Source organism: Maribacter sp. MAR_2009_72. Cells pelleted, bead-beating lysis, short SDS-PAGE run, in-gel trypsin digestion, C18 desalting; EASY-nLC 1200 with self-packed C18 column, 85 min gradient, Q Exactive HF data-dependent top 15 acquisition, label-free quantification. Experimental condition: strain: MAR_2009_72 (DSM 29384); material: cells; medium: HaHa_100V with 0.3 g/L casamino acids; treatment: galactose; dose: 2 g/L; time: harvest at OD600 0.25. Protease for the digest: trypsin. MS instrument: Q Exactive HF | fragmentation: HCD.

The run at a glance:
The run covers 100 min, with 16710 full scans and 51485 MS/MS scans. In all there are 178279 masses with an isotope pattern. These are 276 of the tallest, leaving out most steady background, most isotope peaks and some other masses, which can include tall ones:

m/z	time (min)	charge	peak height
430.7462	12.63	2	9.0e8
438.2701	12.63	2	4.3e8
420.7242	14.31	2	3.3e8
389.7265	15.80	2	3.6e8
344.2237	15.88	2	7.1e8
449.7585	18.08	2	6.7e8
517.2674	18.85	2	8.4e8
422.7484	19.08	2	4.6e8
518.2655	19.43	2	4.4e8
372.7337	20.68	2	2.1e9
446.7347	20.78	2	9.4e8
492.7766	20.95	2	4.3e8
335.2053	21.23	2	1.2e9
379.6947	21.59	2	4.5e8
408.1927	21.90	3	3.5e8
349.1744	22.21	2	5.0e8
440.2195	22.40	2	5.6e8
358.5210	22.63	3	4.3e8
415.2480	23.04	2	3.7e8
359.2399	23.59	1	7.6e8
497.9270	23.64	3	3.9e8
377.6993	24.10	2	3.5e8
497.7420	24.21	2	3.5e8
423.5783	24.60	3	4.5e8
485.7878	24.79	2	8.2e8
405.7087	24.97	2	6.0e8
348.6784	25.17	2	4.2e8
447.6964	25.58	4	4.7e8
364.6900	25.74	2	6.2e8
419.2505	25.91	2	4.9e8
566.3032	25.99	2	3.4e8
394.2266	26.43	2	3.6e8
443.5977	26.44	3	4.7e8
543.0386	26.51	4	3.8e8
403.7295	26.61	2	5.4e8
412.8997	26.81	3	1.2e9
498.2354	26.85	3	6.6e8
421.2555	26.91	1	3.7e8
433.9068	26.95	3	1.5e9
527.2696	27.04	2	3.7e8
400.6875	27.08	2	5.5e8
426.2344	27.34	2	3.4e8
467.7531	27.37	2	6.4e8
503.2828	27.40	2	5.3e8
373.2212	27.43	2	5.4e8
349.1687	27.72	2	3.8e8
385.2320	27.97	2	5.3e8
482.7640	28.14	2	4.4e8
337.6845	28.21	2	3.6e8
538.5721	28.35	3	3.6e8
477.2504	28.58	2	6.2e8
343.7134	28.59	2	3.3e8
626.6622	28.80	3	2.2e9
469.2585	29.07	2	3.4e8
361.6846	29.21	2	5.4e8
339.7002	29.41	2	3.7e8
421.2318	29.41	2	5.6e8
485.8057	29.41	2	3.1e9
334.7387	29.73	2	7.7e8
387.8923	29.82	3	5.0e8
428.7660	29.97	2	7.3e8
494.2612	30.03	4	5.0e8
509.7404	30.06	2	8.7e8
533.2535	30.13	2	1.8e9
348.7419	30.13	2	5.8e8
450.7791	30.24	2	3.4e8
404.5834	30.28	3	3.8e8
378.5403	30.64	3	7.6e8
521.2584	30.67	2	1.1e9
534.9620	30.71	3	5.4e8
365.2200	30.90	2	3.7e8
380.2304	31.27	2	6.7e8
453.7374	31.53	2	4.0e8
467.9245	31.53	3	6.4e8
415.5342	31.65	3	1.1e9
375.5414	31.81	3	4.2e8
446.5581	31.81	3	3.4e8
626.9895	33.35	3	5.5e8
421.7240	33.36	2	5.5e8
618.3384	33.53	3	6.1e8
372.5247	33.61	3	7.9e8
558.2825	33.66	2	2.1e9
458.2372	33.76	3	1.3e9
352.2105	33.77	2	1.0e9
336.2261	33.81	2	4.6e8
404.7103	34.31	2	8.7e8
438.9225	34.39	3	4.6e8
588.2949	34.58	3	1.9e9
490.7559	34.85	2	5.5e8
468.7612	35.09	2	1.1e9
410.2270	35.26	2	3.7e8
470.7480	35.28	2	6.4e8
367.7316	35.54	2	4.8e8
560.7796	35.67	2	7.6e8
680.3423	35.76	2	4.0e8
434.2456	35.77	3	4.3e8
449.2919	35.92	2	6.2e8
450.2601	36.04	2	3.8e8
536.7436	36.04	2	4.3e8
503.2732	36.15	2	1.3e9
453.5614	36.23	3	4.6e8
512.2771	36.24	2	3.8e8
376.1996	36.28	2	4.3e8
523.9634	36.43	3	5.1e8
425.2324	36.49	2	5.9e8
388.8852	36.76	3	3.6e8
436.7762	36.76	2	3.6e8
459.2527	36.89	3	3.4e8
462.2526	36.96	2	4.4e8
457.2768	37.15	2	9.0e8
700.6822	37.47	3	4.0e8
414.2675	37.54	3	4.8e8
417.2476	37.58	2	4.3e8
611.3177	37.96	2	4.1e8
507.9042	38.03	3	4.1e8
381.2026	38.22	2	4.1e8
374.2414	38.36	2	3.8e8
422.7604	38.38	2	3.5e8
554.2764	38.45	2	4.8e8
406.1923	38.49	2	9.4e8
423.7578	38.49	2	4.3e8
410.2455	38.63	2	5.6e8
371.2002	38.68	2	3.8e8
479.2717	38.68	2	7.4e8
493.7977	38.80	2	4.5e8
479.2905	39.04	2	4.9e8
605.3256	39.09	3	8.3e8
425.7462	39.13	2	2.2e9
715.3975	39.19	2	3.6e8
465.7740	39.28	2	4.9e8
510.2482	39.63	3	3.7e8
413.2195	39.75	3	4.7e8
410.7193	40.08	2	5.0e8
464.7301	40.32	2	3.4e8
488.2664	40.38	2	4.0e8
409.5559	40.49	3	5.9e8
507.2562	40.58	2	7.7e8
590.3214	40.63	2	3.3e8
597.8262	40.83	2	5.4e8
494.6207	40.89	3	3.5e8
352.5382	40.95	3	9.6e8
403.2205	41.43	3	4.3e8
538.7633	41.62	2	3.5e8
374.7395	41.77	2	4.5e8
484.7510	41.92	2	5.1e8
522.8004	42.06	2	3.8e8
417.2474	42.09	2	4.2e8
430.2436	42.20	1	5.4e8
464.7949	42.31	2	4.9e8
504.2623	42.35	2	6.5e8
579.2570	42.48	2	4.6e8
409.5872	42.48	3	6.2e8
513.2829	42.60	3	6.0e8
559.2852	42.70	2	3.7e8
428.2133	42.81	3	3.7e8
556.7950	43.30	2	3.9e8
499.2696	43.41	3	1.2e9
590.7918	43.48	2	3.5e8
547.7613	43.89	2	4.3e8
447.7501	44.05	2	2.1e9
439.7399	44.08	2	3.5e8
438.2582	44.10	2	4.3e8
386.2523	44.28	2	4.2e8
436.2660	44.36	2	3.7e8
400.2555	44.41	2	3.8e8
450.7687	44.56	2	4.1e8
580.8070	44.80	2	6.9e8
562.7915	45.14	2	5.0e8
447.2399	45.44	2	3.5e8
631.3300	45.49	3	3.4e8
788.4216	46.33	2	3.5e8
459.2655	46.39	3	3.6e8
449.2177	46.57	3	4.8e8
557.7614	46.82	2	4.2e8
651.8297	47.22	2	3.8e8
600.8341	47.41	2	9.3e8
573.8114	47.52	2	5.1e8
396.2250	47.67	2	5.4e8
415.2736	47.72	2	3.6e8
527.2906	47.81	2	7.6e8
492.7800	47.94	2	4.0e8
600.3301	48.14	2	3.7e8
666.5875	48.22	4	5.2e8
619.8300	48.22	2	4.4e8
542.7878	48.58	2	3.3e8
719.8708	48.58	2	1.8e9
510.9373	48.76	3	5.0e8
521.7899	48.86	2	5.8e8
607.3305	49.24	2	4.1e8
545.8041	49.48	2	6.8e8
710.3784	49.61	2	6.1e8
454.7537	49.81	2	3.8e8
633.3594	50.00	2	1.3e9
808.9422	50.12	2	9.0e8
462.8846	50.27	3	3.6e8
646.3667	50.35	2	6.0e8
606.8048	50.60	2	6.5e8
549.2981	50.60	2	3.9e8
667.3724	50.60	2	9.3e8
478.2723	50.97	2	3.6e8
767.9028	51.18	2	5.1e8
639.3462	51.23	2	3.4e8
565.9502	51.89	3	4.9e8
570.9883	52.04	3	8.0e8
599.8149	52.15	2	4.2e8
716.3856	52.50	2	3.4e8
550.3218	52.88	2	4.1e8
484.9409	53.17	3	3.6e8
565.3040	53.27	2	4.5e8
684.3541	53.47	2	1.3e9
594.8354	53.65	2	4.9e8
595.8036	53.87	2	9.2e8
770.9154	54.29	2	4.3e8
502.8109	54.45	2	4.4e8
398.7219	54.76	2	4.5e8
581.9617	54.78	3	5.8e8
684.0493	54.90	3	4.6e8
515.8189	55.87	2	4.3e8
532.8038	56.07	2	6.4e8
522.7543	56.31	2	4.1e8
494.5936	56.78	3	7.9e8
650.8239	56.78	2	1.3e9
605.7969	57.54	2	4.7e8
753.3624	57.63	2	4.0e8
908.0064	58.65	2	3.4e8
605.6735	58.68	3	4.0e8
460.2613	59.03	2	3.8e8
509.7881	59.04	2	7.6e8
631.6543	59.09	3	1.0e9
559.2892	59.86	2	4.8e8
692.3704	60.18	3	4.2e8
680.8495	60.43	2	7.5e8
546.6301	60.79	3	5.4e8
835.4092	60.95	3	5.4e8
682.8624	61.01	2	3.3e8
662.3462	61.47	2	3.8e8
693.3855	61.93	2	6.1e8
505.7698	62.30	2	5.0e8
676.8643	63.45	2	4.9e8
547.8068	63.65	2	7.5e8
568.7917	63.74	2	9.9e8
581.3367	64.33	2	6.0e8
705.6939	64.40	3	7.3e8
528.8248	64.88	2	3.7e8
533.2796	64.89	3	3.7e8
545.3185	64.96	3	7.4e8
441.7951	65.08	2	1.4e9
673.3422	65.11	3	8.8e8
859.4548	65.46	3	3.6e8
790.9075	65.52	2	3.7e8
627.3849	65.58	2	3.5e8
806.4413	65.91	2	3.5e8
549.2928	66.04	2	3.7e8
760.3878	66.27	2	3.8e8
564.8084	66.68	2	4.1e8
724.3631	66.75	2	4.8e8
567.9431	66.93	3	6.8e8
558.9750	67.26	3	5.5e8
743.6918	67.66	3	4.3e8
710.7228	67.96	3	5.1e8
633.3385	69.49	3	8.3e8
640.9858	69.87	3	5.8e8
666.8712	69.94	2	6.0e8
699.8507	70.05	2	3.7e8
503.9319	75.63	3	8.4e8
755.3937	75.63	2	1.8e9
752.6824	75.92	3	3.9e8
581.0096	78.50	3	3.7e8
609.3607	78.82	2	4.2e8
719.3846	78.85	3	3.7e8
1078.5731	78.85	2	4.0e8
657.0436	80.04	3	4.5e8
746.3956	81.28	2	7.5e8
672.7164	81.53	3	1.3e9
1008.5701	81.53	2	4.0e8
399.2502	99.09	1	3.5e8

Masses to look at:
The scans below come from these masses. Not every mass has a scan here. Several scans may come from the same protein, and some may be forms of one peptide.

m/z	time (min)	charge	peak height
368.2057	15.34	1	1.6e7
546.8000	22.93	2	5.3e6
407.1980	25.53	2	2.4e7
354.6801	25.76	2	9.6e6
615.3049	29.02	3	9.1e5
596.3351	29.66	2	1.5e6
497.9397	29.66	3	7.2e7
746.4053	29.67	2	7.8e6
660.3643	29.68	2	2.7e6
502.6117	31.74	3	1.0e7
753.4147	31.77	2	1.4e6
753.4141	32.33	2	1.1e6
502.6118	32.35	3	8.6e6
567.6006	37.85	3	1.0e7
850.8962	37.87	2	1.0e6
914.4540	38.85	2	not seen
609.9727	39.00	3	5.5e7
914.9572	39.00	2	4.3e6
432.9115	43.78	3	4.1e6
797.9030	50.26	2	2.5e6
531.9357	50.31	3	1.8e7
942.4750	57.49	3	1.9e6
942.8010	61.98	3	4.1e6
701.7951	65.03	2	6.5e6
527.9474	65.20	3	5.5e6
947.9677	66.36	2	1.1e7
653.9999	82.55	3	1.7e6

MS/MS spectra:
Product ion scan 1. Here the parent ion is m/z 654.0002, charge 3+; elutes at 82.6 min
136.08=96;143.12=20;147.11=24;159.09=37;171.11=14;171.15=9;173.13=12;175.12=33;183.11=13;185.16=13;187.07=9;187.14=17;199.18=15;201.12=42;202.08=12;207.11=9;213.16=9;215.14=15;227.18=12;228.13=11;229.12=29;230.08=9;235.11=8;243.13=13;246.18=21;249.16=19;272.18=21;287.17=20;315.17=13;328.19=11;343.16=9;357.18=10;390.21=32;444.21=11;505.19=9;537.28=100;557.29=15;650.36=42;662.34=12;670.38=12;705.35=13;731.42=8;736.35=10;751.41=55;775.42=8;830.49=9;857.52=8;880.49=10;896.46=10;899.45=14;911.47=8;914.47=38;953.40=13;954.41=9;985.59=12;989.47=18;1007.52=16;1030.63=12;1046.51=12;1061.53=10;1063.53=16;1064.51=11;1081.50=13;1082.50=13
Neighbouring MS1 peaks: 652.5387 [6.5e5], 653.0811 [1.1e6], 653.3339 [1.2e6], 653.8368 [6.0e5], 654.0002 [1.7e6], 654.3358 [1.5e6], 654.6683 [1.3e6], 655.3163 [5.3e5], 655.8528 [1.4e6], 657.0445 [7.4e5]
Leading candidate: SGGIELLNDFYTIFSQR
Confidence: 99%
Interpreted peaks: 136.08 imm Y | 143.12 int. GI-CO | 171.11 int. GI | 175.12 y(1) | 187.14 int. TI-CO | 199.18 int. LL-CO | 202.08 b(3) | 207.11 int. FS-CO | 215.14 int. TI | 227.18 int. LL | 228.13 int. LN | 230.08 int. ND | 235.11 int. FS | 243.13 int. IE | 287.17 a(4) | 315.17 b(4) | 343.16 int. LND | 390.21 y(3) | 444.21 b(5) | 537.28 y(4) | 557.29 b(6) | 650.36 y(5) | 670.38 b(7) | 751.41 y(6) | 896.46 y(7)-H2O | 899.45 b(9) | 914.47 y(7) | 1046.51 b(10) | 1061.53 y(8)

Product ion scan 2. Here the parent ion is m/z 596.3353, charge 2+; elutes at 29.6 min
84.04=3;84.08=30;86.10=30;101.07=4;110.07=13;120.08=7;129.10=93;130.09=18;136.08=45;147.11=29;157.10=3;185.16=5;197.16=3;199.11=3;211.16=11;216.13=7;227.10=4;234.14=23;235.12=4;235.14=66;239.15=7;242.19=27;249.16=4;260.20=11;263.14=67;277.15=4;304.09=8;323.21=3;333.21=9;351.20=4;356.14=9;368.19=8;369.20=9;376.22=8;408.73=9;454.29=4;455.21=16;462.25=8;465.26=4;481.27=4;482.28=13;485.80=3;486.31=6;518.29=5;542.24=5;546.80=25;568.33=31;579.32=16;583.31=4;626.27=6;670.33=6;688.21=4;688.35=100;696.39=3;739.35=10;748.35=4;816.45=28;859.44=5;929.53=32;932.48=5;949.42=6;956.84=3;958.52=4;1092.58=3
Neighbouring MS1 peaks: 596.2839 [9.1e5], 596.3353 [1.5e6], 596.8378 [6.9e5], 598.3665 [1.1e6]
Leading candidate: VYLKPEEVSK
Confidence: 99%
Interpreted peaks: 84.04 imm E-H2O | 84.08 imm K-NH3 | 86.10 imm L/I | 129.10 y(1)-H2O | 130.09 y(1)-NH3 | 136.08 imm Y | 147.11 y(1) | 199.11 int. PE-CO | 216.13 y(2)-H2O | 227.10 int. PE | 234.14 y(2) | 235.14 a(2) | 242.19 int. LK | 249.16 int. YL-CO | 263.14 b(2) | 277.15 int. YL | 333.21 y(3) | 356.14 int. PEE | 376.22 b(3) | 408.73 y(7)^2+ | 455.21 int. PEEV | 462.25 y(4) | 465.26 y(8)^2+ | 486.31 b(4)-H2O | 542.24 int. PEEVS | 546.80 y(9)^2+ | 670.33 y(6)-H2O | 688.35 y(6) | 816.45 y(7) | 929.53 y(8) | 958.52 b(8) | 1092.58 y(9)

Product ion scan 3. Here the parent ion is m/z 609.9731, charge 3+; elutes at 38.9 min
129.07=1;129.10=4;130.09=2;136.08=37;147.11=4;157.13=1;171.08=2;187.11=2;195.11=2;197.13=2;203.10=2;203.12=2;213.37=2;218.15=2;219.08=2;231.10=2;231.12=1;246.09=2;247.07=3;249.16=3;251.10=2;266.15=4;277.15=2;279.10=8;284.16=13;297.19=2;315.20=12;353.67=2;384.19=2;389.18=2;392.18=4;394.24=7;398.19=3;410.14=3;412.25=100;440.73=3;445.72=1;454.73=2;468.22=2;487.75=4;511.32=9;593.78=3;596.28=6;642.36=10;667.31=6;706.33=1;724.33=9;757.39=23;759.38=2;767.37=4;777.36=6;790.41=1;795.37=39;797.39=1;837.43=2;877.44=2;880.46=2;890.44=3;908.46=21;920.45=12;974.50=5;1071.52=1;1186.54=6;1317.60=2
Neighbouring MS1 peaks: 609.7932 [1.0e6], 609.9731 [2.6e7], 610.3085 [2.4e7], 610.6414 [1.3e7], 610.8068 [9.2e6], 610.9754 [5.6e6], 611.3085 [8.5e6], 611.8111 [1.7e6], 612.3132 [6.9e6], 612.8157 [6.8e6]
Leading candidate: AGTTHQAGALYDMVPPAK
Confidence: 99%
Interpreted peaks: 129.07 b(2) | 129.10 y(1)-H2O | 130.09 y(1)-NH3 | 136.08 imm Y | 147.11 y(1) | 195.11 int. PP | 197.13 int. VP | 203.10 int. TT | 218.15 y(2) | 219.08 int. DM-CO | 247.07 int. DM | 249.16 int. LY-CO | 251.10 int. YD-CO | 266.15 int. PPA | 277.15 int. LY | 279.10 int. YD | 297.19 y(3)-H2O | 315.20 y(3) | 353.67 b(8)-H2O^2+ | 389.18 b(9)-H2O^2+ | 392.18 int. LYD | 394.24 y(4)-H2O | 398.19 b(9)^2+ | 410.14 int. YDM | 412.25 y(4) | 445.72 b(10)-H2O^2+ | 454.73 b(10)^2+ | 468.22 b(5) | 511.32 y(5) | 593.78 b(12)^2+ | 596.28 b(6) | 642.36 y(6) | 667.31 b(7) | 706.33 b(8)-H2O | 724.33 b(8) | 757.39 y(7) | 767.37 a(9) | 777.36 b(9)-H2O | 795.37 b(9) | 880.46 a(10) | 890.44 b(10)-H2O | 908.46 b(10) | 920.45 y(8) | 1071.52 b(11) | 1186.54 b(12)

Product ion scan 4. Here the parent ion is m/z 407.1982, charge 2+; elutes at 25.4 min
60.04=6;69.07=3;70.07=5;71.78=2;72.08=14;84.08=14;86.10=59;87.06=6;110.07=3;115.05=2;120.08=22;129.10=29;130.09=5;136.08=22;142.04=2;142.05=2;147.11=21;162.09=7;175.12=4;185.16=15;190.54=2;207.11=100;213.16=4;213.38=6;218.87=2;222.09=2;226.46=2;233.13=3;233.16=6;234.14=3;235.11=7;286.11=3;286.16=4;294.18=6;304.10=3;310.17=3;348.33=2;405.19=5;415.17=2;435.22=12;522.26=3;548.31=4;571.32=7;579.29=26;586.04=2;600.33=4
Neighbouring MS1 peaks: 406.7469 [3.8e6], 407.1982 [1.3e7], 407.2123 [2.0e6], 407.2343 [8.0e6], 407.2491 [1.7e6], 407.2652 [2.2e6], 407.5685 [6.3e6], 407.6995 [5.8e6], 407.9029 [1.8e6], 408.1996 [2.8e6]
Leading candidate: SFGGGGGFK
Confidence: 80%
Could also be: other [20%]
Interpreted peaks: 60.04 a(1) | 84.08 imm K-NH3 | 87.06 int. GG-CO | 115.05 int. GG | 120.08 imm F | 129.10 y(1)-H2O | 130.09 y(1)-NH3 | 147.11 y(1) | 207.11 a(2) | 233.13 y(5)^2+ | 235.11 b(2) | 294.18 y(2) | 522.26 y(6) | 579.29 y(7)

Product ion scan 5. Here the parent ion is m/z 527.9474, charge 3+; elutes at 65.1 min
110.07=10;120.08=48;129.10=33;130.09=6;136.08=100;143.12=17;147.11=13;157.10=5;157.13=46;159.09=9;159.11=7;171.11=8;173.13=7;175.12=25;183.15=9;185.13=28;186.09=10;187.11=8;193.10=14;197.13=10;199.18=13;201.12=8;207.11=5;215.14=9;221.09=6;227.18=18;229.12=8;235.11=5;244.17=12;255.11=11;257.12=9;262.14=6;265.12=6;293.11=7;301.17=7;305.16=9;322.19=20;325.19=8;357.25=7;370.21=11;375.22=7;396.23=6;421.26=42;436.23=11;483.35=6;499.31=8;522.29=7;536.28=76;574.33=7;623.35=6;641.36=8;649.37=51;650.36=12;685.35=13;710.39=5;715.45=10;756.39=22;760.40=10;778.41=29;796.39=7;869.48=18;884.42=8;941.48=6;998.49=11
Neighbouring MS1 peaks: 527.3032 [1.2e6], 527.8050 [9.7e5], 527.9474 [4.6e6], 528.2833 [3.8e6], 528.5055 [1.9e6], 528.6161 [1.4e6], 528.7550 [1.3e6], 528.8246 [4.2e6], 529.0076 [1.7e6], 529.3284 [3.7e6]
Leading candidate: LAGQLTGYEIDVFR
Confidence: 99%
Interpreted peaks: 120.08 imm F | 136.08 imm Y | 157.13 a(2) | 175.12 y(1) | 185.13 b(2) | 186.09 int. GQ | 193.10 int. GY-CO | 197.13 int. LT-H2O | 201.12 int. ID-CO | 215.14 int. LT | 221.09 int. GY | 229.12 int. ID | 257.12 int. AGQ | 265.12 int. YE-CO | 293.11 int. YE | 305.16 y(2)-NH3 | 322.19 y(2) | 325.19 y(5)^2+ | 370.21 b(4) | 421.26 y(3) | 536.28 y(4) | 623.35 b(7)-H2O | 641.36 b(7) | 649.37 y(5) | 760.40 y(6)-H2O | 778.41 y(6) | 941.48 y(7) | 998.49 y(8)

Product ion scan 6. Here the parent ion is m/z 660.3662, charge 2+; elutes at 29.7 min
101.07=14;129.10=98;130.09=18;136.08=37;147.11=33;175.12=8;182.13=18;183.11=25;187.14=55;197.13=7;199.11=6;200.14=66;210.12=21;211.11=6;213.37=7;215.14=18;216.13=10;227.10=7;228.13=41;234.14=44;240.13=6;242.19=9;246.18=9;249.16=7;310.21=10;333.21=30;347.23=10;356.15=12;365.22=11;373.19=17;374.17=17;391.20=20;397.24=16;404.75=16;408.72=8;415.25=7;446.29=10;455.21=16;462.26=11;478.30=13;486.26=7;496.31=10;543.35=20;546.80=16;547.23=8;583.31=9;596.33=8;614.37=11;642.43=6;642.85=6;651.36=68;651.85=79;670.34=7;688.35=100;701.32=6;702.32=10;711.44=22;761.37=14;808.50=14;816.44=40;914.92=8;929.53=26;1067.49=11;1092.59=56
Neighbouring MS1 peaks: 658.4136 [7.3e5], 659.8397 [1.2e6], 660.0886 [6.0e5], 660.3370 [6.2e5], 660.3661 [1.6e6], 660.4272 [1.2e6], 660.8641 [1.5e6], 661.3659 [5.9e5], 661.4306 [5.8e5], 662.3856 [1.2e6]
Relative to scan 2, the neutral mass is about 128.06 Da heavier. The two peak together, so the shorter may have broken off the longer in the ion source. Recurring here: that scan's y(3), y(4), y(6), y(7), y(7)^2+, y(8), y(9) and y(9)^2+. Moved by the same mass: that scan's b(2) to 391.20 (b(3) here).
Leading candidate: QVYLKPEEVSK
Confidence: 99%
Interpreted peaks: 101.07 a(1) | 129.10 y(1)-H2O | 130.09 y(1)-NH3 | 136.08 imm Y | 147.11 y(1) | 199.11 int. PE-CO | 200.14 a(2) | 210.12 b(2)-H2O | 211.11 b(2)-NH3 | 216.13 y(2)-H2O | 227.10 int. PE | 228.13 b(2) | 234.14 y(2) | 242.19 int. LK | 333.21 y(3) | 356.15 int. PEE | 365.22 b(6)^2+ | 373.19 b(3)-H2O | 374.17 b(3)-NH3 | 391.20 b(3) | 408.72 y(7)^2+ | 455.21 int. PEEV | 462.26 y(4) | 546.80 y(9)^2+ | 596.33 y(10)^2+ | 614.37 b(5)-H2O | 651.36 precursor-H2O^2+ | 651.85 precursor-NH3^2+ | 670.34 y(6)-H2O | 688.35 y(6) | 816.44 y(7) | 929.53 y(8) | 1092.59 y(9)

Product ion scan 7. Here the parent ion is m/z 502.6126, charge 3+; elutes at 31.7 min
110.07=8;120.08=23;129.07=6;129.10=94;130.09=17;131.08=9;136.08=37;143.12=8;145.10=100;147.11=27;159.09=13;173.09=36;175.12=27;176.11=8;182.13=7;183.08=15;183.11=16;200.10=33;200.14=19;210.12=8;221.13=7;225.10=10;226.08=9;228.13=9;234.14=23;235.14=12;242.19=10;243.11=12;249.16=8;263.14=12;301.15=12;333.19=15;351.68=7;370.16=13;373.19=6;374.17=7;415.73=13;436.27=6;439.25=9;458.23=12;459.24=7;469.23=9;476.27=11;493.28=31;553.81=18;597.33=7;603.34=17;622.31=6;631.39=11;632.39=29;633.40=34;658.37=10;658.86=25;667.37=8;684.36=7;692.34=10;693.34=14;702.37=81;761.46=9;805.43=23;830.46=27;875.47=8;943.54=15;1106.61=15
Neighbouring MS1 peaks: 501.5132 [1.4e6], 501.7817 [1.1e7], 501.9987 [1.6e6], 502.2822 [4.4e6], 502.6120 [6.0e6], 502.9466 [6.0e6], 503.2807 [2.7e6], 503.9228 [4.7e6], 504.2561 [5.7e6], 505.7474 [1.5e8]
Leading candidate: TAQVYLKPEE(me)VSK
Confidence: 85%
Could also be: other [15%]
Interpreted peaks: 129.10 y(1)-H2O | 130.09 y(1)-NH3 | 136.08 imm Y | 145.10 a(2) | 147.11 y(1) | 173.09 b(2) | 200.10 int. AQ | 200.14 int. QV-CO | 228.13 int. QV | 234.14 y(2) | 235.14 int. VY-CO | 242.19 int. LK | 263.14 int. VY | 301.15 b(3) | 351.68 y(6)^2+ | 370.16 int. PEE(me) | 415.73 y(7)^2+ | 459.24 y(4)-NH3 | 469.23 int. PEE(me)V | 476.27 y(4) | 553.81 y(9)^2+ | 603.34 y(10)^2+ | 658.37 y(11)-H2O^2+ | 658.86 y(11)-NH3^2+ | 667.37 y(11)^2+ | 684.36 y(6)-H2O | 702.37 y(6) | 830.46 y(7) | 943.54 y(8) | 1106.61 y(9)

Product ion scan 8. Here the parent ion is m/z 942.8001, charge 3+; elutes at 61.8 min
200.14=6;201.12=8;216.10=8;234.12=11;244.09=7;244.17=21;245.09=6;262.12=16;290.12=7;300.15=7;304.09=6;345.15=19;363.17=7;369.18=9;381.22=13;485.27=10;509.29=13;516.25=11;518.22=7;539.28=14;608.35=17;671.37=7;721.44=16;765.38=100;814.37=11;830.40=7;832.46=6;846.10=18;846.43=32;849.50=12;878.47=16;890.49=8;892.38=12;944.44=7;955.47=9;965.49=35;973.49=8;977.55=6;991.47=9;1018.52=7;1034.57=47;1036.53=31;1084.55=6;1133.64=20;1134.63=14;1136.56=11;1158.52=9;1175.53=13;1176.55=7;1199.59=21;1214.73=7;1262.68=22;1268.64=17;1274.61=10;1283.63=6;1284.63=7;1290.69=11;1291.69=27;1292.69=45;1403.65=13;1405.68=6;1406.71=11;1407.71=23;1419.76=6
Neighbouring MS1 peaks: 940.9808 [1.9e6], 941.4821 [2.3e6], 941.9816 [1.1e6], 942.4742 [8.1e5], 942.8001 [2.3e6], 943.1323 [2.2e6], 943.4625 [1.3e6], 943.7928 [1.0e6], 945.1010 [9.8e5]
Leading candidate: TGMPN(deam)GVFSNLNSSGVEVGQQLVQHPK via the M+1 peak
Confidence: 85%
Could also be: other [15%]
Interpreted peaks: 244.17 y(2) | 262.12 a(3) | 290.12 b(3) | 369.18 int. PN(deam)GV | 381.22 y(3) | 509.29 y(4) | 516.25 int. PN(deam)GVF | 608.35 y(5) | 721.44 y(6) | 832.46 y(7)-NH3 | 846.10 y(24)^3+ | 846.43 y(24)^3+ isotope | 849.50 y(7) | 892.38 b(9) | 977.55 y(8) | 1034.57 y(9) | 1084.55 y(20)^2+ | 1133.64 y(10) | 1262.68 y(11) | 1268.64 y(24)^2+

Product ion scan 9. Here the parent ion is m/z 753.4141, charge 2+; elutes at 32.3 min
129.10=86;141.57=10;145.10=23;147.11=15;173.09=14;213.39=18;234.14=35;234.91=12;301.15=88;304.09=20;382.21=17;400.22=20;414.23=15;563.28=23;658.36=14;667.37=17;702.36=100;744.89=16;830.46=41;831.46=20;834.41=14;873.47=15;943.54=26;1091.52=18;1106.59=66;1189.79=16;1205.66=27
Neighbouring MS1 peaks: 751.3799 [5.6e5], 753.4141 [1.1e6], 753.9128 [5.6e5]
Leading candidate: TAQVYLKPEE(me)VSK
Confidence: 45%
Could also be: TAQVYLKPE(me)EVSK [45%]
Interpreted peaks, taking the likeliest candidate: 129.10 y(1)-H2O | 145.10 a(2) | 147.11 y(1) | 173.09 b(2) | 234.14 y(2) | 301.15 b(3) | 382.21 b(4)-H2O | 400.22 b(4) | 563.28 b(5) | 658.36 b(6)-H2O | 667.37 y(11)^2+ | 702.36 y(6) | 744.89 precursor-NH3^2+ | 830.46 y(7) | 943.54 y(8) | 1106.59 y(9) | 1205.66 y(10)

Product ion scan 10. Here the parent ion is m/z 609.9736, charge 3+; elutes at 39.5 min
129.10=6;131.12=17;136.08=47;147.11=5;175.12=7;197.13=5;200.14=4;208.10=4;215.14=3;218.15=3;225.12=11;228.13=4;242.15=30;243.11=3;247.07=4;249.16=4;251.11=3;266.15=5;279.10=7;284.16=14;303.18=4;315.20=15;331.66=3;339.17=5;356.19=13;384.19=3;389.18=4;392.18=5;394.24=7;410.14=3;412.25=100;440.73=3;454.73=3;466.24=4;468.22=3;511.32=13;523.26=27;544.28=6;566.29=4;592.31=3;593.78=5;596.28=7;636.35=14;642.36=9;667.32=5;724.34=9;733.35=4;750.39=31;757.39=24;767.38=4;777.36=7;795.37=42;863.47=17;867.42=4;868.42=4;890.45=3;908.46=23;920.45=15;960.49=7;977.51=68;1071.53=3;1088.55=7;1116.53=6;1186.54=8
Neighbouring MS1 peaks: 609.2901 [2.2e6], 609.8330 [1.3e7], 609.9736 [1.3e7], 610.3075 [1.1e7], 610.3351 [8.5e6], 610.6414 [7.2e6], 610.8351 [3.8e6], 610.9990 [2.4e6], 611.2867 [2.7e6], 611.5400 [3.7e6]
The same precursor as scan 3. Shared peaks include scan 3's y(1), y(2), y(3), y(4), y(5), y(6), y(7) and y(8).
Leading candidate: AGTTHQAGALYDMVPPAK
Confidence: 99%
Interpreted peaks: 129.10 y(1)-H2O | 136.08 imm Y | 147.11 y(1) | 197.13 int. VP | 200.14 y(2)-H2O | 218.15 y(2) | 242.15 int. GAL | 247.07 int. DM | 266.15 int. PPA | 279.10 int. YD | 315.20 y(3) | 389.18 b(9)-H2O^2+ | 392.18 int. LYD | 394.24 y(4)-H2O | 410.14 int. YDM | 412.25 y(4) | 454.73 b(10)^2+ | 468.22 b(5) | 511.32 y(5) | 593.78 b(12)^2+ | 596.28 b(6) | 642.36 y(6) | 667.32 b(7) | 724.34 b(8) | 757.39 y(7) | 767.38 a(9) | 777.36 b(9)-H2O | 795.37 b(9) | 890.45 b(10)-H2O | 908.46 b(10) | 920.45 y(8) | 1186.54 b(12)

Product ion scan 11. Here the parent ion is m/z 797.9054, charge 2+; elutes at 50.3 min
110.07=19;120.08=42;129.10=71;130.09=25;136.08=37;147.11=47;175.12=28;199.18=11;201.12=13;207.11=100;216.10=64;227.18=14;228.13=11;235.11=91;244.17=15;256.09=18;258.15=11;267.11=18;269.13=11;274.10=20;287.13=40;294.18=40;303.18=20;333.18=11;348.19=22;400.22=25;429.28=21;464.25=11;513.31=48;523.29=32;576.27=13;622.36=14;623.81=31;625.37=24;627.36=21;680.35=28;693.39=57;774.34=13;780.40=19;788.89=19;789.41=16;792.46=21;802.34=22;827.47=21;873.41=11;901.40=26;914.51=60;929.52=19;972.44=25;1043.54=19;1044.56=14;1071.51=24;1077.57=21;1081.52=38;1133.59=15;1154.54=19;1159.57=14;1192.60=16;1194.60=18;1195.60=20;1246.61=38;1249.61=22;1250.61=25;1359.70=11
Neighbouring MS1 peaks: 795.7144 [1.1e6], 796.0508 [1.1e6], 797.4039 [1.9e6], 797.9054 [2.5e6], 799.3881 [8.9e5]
Leading candidate: SFLSDDHVAVTQFK via the M+1 peak
Confidence: 99%
Interpreted peaks: 110.07 imm H | 120.08 imm F | 129.10 y(1)-H2O | 130.09 y(1)-NH3 | 147.11 y(1) | 201.12 int. LS | 207.11 a(2) | 235.11 b(2) | 294.18 y(2) | 348.19 b(3) | 400.22 int. AVTQ | 523.29 y(4) | 622.36 y(5) | 623.81 y(11)^2+ | 680.35 y(12)^2+ | 693.39 y(6) | 774.34 a(7) | 788.89 precursor-NH3^2+ | 792.46 y(7) | 802.34 b(7) | 873.41 a(8) | 901.40 b(8) | 929.52 y(8) | 972.44 b(9) | 1044.56 y(9) | 1071.51 b(10) | 1154.54 b(11)-H2O | 1159.57 y(10) | 1246.61 y(11) | 1359.70 y(12)

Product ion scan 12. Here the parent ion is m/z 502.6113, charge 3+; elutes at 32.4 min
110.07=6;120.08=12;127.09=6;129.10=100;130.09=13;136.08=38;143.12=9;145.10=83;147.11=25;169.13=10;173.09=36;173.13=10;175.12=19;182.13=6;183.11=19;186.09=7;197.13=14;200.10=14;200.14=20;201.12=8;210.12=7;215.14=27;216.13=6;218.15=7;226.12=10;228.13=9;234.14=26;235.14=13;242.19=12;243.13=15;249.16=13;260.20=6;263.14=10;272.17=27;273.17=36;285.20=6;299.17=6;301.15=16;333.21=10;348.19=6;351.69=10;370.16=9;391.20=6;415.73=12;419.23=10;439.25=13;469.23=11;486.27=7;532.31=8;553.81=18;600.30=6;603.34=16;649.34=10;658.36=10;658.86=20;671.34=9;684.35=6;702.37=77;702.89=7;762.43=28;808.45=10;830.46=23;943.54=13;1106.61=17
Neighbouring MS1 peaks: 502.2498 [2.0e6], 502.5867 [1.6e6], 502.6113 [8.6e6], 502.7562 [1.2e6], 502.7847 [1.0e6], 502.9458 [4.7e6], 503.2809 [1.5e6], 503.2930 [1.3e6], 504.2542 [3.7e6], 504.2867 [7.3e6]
Leading candidate: TAQVYLKPEE(me)VSK
Confidence: 45%
Could also be: TAQVYLKPE(me)EVSK [45%]
Interpreted peaks, taking the likeliest candidate: 129.10 y(1)-H2O | 130.09 y(1)-NH3 | 136.08 imm Y | 145.10 a(2) | 147.11 y(1) | 173.09 b(2) | 200.10 int. AQ | 200.14 int. QV-CO | 215.14 int. E(me)V-CO | 216.13 y(2)-H2O | 228.13 int. QV | 234.14 y(2) | 235.14 int. VY-CO | 242.19 int. LK | 243.13 int. E(me)V | 263.14 int. VY | 299.17 int. AQV | 301.15 b(3) | 333.21 y(3) | 351.69 y(6)^2+ | 370.16 int. PEE(me) | 391.20 int. QVY | 415.73 y(7)^2+ | 469.23 int. PEE(me)V | 553.81 y(9)^2+ | 603.34 y(10)^2+ | 658.86 y(11)-NH3^2+ | 684.35 y(6)-H2O | 702.37 y(6) | 702.89 y(12)^2+ | 830.46 y(7) | 943.54 y(8) | 1106.61 y(9)

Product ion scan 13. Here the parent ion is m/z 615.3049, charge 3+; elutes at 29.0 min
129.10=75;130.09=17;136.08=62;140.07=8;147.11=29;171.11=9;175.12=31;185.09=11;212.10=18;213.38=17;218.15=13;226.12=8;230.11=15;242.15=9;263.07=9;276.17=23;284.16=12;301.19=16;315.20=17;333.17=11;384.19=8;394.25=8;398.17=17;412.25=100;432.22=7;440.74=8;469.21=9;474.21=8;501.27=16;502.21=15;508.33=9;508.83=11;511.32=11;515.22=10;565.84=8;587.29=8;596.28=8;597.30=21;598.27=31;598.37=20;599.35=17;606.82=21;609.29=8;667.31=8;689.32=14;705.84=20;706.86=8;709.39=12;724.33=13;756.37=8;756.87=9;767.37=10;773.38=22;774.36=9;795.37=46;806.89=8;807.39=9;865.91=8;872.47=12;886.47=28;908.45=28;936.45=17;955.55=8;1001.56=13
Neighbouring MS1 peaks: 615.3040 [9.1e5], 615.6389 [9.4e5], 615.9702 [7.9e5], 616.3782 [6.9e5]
Relative to scan 10, the neutral mass is about 15.99 Da heavier. The peaks in common include scan 10's b(8), b(9), b(10), y(1), y(2), y(3), y(4) and y(5). Moved by the same mass: scan 10's y(7) to 773.38, y(8) to 936.45.
Leading candidate: AGTTHQAGALYDM(ox)VPPAK
Confidence: 99%
Interpreted peaks: 129.10 y(1)-H2O | 130.09 y(1)-NH3 | 136.08 imm Y | 147.11 y(1) | 212.10 b(3)-H2O | 218.15 y(2) | 230.11 b(3) | 242.15 int. GAL | 263.07 int. DM(ox) | 315.20 y(3) | 394.25 y(4)-H2O | 412.25 y(4) | 511.32 y(5) | 596.28 b(6) | 667.31 b(7) | 709.39 y(7)-CH4SO | 724.33 b(8) | 756.37 y(7)-NH3 | 773.38 y(7) | 795.37 b(9) | 908.45 b(10) | 936.45 y(8)

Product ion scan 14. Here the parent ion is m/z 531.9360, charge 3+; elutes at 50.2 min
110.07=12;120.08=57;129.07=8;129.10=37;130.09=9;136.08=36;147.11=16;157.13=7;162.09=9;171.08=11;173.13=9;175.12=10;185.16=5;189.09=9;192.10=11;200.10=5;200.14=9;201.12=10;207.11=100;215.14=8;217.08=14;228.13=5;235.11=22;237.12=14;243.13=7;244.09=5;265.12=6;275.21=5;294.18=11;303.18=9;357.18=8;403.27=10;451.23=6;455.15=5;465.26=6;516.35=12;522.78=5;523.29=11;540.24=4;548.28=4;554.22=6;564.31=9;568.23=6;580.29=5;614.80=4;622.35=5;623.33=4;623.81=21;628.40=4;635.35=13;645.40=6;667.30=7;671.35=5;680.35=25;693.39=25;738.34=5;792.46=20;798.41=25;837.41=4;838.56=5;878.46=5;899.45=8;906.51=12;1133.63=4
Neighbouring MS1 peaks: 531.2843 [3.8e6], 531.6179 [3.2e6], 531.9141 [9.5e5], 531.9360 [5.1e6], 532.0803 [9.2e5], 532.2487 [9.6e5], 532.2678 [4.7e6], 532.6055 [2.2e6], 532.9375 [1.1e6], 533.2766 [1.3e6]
Leading candidate: SFLSDDHVAVTQFK
Confidence: 99%
Interpreted peaks: 110.07 imm H | 120.08 imm F | 129.10 y(1)-H2O | 130.09 y(1)-NH3 | 147.11 y(1) | 173.13 int. LS-CO | 201.12 int. LS | 207.11 a(2) | 235.11 b(2) | 294.18 y(2) | 455.15 int. SDDH | 465.26 y(8)^2+ | 522.78 y(9)^2+ | 523.29 y(4) | 580.29 y(10)^2+ | 614.80 y(11)-H2O^2+ | 622.35 y(5) | 623.81 y(11)^2+ | 671.35 y(12)-H2O^2+ | 680.35 y(12)^2+ | 693.39 y(6) | 792.46 y(7)
Probably mixed in: TDLENINFEIGAKK (3+, m/z 531.28): 217.08 b(2) | 275.21 y(2) | 403.27 y(4) | 516.35 y(5) | 645.40 y(6) | 906.51 y(8) | 1133.63 y(10)

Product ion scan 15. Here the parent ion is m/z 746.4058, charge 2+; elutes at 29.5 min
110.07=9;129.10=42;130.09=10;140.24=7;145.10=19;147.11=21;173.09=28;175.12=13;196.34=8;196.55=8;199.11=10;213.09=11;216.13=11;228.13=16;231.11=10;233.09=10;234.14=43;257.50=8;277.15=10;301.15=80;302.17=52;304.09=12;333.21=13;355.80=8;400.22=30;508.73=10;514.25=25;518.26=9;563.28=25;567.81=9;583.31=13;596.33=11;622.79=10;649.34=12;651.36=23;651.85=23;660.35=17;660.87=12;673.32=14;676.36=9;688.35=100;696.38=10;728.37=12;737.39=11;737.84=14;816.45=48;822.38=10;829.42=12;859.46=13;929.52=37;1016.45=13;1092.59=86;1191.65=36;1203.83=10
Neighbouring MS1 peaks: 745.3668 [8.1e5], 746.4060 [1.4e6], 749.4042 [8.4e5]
Relative to scan 7, the neutral mass is about 14.02 Da lighter. The peaks in common include that scan's b(2), b(3), y(1) and y(2). Moved by the same mass, divided by the ion's charge: scan 7's y(6) to 688.35, y(7) to 816.45, y(8) to 929.52, y(9) to 1092.59, y(10)^2+ to 596.33.
Leading candidate: TAQVYLKPEEVSK
Confidence: 99%
Interpreted peaks: 129.10 y(1)-H2O | 130.09 y(1)-NH3 | 145.10 a(2) | 147.11 y(1) | 173.09 b(2) | 216.13 y(2)-H2O | 228.13 int. QV | 234.14 y(2) | 277.15 int. YL | 301.15 b(3) | 333.21 y(3) | 400.22 b(4) | 563.28 b(5) | 596.33 y(10)^2+ | 651.36 y(11)-H2O^2+ | 651.85 y(11)-NH3^2+ | 660.35 y(11)^2+ | 676.36 b(6) | 688.35 y(6) | 737.39 precursor-H2O^2+ | 816.45 y(7) | 929.52 y(8) | 1092.59 y(9) | 1191.65 y(10)

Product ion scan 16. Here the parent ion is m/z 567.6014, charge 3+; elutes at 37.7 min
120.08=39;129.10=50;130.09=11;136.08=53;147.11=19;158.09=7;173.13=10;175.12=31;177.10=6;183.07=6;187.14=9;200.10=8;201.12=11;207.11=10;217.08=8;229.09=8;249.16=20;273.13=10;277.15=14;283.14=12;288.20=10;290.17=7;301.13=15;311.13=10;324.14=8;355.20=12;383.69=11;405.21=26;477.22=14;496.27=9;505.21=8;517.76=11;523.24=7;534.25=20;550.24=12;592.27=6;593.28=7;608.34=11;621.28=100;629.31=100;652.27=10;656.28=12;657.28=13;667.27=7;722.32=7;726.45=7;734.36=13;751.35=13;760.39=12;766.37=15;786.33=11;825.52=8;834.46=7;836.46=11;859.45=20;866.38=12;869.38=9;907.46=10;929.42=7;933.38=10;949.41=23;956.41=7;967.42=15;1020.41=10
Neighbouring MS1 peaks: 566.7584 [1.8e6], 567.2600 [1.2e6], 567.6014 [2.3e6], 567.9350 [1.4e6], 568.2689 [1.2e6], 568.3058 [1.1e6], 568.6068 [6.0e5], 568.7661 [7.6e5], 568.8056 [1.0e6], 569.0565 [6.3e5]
Leading candidate: AQWHEVDTLSETER
Confidence: 99%
Interpreted peaks: 158.09 y(1)-NH3 | 175.12 y(1) | 183.07 b(2)-NH3 | 200.10 b(2) | 405.21 y(3) | 523.24 b(4) | 534.25 y(4) | 621.28 y(5) | 652.27 b(5) | 734.36 y(6) | 751.35 b(6) | 866.38 b(7) | 949.41 b(8)-H2O | 967.42 b(8)

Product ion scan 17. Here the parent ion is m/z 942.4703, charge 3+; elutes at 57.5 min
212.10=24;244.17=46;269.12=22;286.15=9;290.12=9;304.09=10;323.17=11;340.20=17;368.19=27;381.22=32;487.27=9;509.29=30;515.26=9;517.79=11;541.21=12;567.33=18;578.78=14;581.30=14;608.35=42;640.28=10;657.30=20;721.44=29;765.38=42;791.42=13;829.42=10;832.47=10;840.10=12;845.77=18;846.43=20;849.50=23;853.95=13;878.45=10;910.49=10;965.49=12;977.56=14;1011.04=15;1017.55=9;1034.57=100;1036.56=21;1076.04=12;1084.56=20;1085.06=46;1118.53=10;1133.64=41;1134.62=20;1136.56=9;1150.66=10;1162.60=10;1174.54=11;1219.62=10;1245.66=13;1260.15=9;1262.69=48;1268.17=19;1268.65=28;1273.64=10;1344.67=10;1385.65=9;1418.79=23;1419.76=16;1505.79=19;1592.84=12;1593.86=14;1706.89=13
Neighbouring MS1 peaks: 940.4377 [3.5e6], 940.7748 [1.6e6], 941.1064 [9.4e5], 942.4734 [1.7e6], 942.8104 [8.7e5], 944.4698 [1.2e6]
Leading candidate: TGMPNGVFSNLNSSGVEVGQQLVQHPK via the M+1 peak
Confidence: 95%
Interpreted peaks: 212.10 int. PN | 244.17 y(2) | 269.12 int. PNG | 290.12 b(3) | 368.19 int. PNGV | 381.22 y(3) | 509.29 y(4) | 515.26 int. PNGVF | 517.79 y(9)^2+ | 541.21 b(6)-NH3 | 567.33 y(10)^2+ | 608.35 y(5) | 640.28 b(7)-NH3 | 657.30 b(7) | 721.44 y(6) | 832.47 y(7)-NH3 | 845.77 y(24)^3+ | 849.50 y(7) | 853.95 y(16)^2+ | 910.49 y(17)^2+ | 977.56 y(8) | 1011.04 y(19)^2+ | 1017.55 y(9)-NH3 | 1034.57 y(9) | 1076.04 y(20)-NH3^2+ | 1084.56 y(20)^2+ | 1085.06 y(20)^2+ isotope | 1118.53 b(11) | 1133.64 y(10) | 1162.60 y(22)^2+ | 1219.62 y(23)^2+ | 1245.66 y(11)-NH3 | 1262.69 y(11) | 1268.17 y(24)^2+ | 1418.79 y(13) | 1505.79 y(14) | 1592.84 y(15) | 1593.86 y(15) isotope | 1706.89 y(16)

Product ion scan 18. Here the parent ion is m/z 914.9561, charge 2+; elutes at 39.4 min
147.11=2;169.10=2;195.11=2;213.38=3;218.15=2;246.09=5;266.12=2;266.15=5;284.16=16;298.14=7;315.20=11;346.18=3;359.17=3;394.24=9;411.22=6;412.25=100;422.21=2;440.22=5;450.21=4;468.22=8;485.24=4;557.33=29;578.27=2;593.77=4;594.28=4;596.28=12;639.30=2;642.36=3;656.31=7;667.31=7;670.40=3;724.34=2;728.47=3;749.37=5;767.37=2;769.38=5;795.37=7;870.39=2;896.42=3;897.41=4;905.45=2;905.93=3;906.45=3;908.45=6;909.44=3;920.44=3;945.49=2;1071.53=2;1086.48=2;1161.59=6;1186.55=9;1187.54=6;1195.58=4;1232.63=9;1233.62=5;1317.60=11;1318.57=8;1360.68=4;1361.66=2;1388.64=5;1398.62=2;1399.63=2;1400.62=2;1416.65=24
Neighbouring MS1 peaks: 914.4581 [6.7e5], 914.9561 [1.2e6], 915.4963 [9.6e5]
Leading candidate: AGTTHQAGALYDMVPPAK via the M+1 peak
Confidence: 99%
Interpreted peaks: 147.11 y(1) | 169.10 int. PA | 195.11 int. PP | 218.15 y(2) | 266.15 int. PPA | 315.20 y(3) | 394.24 y(4)-H2O | 412.25 y(4) | 440.22 a(5) | 450.21 b(5)-H2O | 468.22 b(5) | 578.27 b(6)-H2O | 593.77 b(12)^2+ | 594.28 b(12)^2+ isotope | 596.28 b(6) | 642.36 y(6) | 667.31 b(7) | 724.34 b(8) | 749.37 y(14)^2+ | 767.37 a(9) | 795.37 b(9) | 905.45 precursor-H2O^2+ | 905.93 precursor-NH3^2+ | 908.45 b(10) | 920.44 y(8) | 1071.53 b(11) | 1161.59 y(11) | 1186.55 b(12) | 1232.63 y(12) | 1317.60 b(13) | 1360.68 y(13) | 1398.62 b(14)-H2O | 1399.63 b(14)-NH3 | 1400.62 b(14)-NH3 isotope | 1416.65 b(14)

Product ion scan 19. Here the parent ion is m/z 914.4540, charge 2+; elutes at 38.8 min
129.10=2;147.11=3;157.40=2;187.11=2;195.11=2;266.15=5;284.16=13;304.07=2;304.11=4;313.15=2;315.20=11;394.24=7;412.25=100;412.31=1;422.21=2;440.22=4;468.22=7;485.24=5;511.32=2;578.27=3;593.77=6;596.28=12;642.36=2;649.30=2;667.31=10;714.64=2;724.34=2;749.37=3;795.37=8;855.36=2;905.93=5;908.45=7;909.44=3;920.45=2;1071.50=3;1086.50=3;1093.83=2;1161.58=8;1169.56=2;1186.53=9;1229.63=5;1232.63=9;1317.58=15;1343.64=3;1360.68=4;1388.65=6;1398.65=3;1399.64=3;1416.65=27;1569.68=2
Same neutral mass as scan 3, at another charge and at about the same time. Shared peaks include scan 3's b(10), b(12)^2+, y(1), y(3), y(4), y(5), y(6) and y(8).
Leading candidate: AGTTHQAGALYDMVPPAK
Confidence: 99%
Interpreted peaks: 129.10 y(1)-H2O | 147.11 y(1) | 195.11 int. PP | 266.15 int. PPA | 313.15 b(4)-H2O | 315.20 y(3) | 394.24 y(4)-H2O | 412.25 y(4) | 440.22 a(5) | 468.22 b(5) | 511.32 y(5) | 578.27 b(6)-H2O | 593.77 b(12)^2+ | 596.28 b(6) | 642.36 y(6) | 649.30 b(7)-H2O | 667.31 b(7) | 724.34 b(8) | 749.37 y(14)^2+ | 795.37 b(9) | 908.45 b(10) | 920.45 y(8) | 1232.63 y(12) | 1317.58 b(13) | 1360.68 y(13) | 1388.65 a(14) | 1398.65 b(14)-H2O | 1399.64 b(14)-NH3 | 1416.65 b(14)

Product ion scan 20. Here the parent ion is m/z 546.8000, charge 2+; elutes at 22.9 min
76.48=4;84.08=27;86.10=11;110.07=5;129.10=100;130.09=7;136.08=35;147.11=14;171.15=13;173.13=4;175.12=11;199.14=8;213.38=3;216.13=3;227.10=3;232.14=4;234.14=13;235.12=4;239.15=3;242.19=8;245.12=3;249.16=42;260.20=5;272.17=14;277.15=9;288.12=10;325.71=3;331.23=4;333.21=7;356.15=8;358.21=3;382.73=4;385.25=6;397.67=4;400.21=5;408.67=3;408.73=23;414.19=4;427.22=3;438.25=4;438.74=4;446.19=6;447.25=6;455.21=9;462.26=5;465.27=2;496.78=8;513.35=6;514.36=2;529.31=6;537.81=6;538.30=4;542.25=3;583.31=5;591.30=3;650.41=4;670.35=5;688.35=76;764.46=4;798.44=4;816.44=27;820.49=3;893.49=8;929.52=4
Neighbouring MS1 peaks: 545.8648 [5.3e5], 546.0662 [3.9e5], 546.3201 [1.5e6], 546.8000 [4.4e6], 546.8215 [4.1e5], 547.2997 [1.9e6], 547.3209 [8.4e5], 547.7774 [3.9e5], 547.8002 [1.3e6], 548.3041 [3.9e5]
Against scan 2, the neutral mass is about 99.07 Da lighter. Shared peaks include scan 2's y(2), y(3), y(4), y(6), y(7), y(7)^2+, y(8) and y(8)^2+. Moved by the same mass: scan 2's b(3) to 277.15 (b(2) here).
Leading candidate: YLKPEEVSK
Confidence: 99%
Interpreted peaks: 84.08 imm K-NH3 | 86.10 imm L/I | 129.10 y(1)-H2O | 130.09 y(1)-NH3 | 136.08 imm Y | 147.11 y(1) | 216.13 y(2)-H2O | 227.10 int. PE | 234.14 y(2) | 242.19 int. LK | 249.16 a(2) | 277.15 b(2) | 333.21 y(3) | 356.15 int. PEE | 400.21 y(7)-NH3^2+ | 408.73 y(7)^2+ | 455.21 int. PEEV | 462.26 y(4) | 465.27 y(8)^2+ | 591.30 y(5) | 670.35 y(6)-H2O | 688.35 y(6) | 816.44 y(7) | 929.52 y(8)

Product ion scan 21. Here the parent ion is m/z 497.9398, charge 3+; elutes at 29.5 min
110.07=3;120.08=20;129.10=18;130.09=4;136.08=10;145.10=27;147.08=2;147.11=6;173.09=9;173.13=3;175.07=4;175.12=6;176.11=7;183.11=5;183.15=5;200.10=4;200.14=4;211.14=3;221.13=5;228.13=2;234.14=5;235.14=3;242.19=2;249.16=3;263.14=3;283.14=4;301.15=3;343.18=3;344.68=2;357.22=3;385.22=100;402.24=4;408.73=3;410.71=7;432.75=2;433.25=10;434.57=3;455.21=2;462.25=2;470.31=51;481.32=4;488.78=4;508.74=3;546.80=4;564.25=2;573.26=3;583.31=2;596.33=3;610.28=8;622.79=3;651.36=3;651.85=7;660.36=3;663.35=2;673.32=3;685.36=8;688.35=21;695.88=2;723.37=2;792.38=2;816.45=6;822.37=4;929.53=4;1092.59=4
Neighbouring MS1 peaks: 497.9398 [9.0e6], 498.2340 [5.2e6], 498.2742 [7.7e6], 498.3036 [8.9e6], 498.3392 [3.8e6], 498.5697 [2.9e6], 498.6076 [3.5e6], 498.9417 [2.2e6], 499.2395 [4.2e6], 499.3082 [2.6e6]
The same neutral mass as scan 15, at another charge and at about the same time. Recurring here: scan 15's y(1), y(2), y(6), y(7), y(8), y(9), y(10)^2+ and y(11)^2+.
Leading candidate: TAQVYLKPEEVSK
Confidence: 99%
Interpreted peaks: 129.10 y(1)-H2O | 130.09 y(1)-NH3 | 136.08 imm Y | 145.10 a(2) | 147.11 y(1) | 173.09 b(2) | 234.14 y(2) | 301.15 b(3) | 344.68 y(6)^2+ | 408.73 y(7)^2+ | 455.21 int. PEEV | 546.80 y(9)^2+ | 596.33 y(10)^2+ | 651.36 y(11)-H2O^2+ | 651.85 y(11)-NH3^2+ | 660.36 y(11)^2+ | 688.35 y(6) | 695.88 y(12)^2+ | 816.45 y(7) | 929.53 y(8) | 1092.59 y(9)

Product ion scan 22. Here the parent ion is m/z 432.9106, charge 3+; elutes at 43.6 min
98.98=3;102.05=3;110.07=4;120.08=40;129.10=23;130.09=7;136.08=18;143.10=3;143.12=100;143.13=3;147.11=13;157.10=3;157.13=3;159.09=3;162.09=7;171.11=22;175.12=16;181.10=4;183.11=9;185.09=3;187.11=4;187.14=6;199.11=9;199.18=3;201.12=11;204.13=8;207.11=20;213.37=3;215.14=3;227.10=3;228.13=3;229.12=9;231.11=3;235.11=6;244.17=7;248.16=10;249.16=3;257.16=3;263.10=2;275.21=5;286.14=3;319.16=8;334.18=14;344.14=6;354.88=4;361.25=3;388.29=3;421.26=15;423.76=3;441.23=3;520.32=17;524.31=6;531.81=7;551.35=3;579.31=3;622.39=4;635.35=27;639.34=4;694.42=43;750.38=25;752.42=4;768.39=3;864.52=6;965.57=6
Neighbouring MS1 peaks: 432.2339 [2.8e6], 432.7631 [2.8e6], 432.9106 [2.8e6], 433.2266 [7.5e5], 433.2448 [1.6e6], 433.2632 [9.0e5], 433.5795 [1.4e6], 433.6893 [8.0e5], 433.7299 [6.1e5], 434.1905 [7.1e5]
Leading candidate: FSPTIEAYIKK
Confidence: 99%
Interpreted peaks: 102.05 imm E | 120.08 imm F | 129.10 y(1)-H2O | 130.09 y(1)-NH3 | 136.08 imm Y | 147.11 y(1) | 207.11 a(2) | 235.11 b(2) | 275.21 y(2) | 286.14 int. SPT | 354.88 y(9)^3+ | 388.29 y(3) | 423.76 y(7)-H2O^2+ | 441.23 int. PTIE | 531.81 y(9)^2+ | 551.35 y(4) | 622.39 y(5) | 864.52 y(7) | 965.57 y(8)

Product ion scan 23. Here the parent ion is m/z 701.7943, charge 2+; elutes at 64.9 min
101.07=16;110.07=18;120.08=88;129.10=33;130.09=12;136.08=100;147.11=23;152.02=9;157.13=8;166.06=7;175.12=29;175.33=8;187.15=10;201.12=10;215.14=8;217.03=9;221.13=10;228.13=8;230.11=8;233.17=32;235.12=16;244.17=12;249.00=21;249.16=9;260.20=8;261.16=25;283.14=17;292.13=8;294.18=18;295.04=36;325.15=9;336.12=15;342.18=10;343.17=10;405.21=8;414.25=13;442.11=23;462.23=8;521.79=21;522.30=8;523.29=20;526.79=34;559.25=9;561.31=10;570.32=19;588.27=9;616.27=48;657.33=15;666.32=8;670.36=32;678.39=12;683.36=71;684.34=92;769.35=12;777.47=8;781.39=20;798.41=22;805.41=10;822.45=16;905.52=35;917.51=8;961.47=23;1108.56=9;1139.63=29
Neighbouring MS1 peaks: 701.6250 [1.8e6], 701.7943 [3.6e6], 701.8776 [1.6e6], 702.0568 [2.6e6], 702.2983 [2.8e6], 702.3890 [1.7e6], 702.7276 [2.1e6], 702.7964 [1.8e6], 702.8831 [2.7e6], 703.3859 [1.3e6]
Leading candidate: unassigned

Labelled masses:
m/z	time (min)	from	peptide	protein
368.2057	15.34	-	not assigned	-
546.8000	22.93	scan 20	YLKPEEVSK	nusA
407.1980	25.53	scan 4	SFGGGGGFK (uncertain)	-
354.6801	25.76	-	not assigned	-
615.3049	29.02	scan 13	AGTTHQAGALYDM(ox)VPPAK	-
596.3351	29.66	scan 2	VYLKPEEVSK	nusA
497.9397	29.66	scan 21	TAQVYLKPEEVSK	nusA
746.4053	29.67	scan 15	TAQVYLKPEEVSK	nusA
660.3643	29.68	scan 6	QVYLKPEEVSK	nusA
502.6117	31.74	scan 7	TAQVYLKPEE(me)VSK	nusA
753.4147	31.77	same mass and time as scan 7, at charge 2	TAQVYLKPEE(me)VSK	nusA
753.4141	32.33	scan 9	TAQVYLKPEE(me)VSK (site uncertain)	nusA
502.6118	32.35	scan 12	TAQVYLKPEE(me)VSK (site uncertain)	nusA
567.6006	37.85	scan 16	AQWHEVDTLSETER	-
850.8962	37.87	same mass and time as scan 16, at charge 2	AQWHEVDTLSETER	-
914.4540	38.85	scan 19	AGTTHQAGALYDMVPPAK	-
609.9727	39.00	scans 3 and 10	AGTTHQAGALYDMVPPAK	-
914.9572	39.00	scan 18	AGTTHQAGALYDMVPPAK via the M+1 peak	-
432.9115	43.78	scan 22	FSPTIEAYIKK	-
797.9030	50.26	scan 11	SFLSDDHVAVTQFK via the M+1 peak	-
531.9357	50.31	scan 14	SFLSDDHVAVTQFK	-
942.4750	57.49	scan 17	TGMPNGVFSNLNSSGVEVGQQLVQHPK via the M+1 peak	-
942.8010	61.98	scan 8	TGMPN(deam)GVFSNLNSSGVEVGQQLVQHPK via the M+1 peak	-
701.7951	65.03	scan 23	not assigned	-
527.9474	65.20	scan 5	LAGQLTGYEIDVFR	nusA
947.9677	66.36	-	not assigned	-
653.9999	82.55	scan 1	SGGIELLNDFYTIFSQR	-

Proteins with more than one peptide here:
- Scans 2, 5, 6, 7, 9, 12, 15, 20 and 21: 5 peptides of Transcription termination/antitermination protein NusA (nusA, A0A1H4MUA6, Maribacter dokdonensis). These scans cover residues 307-319 and 330-343 of its 410 residues.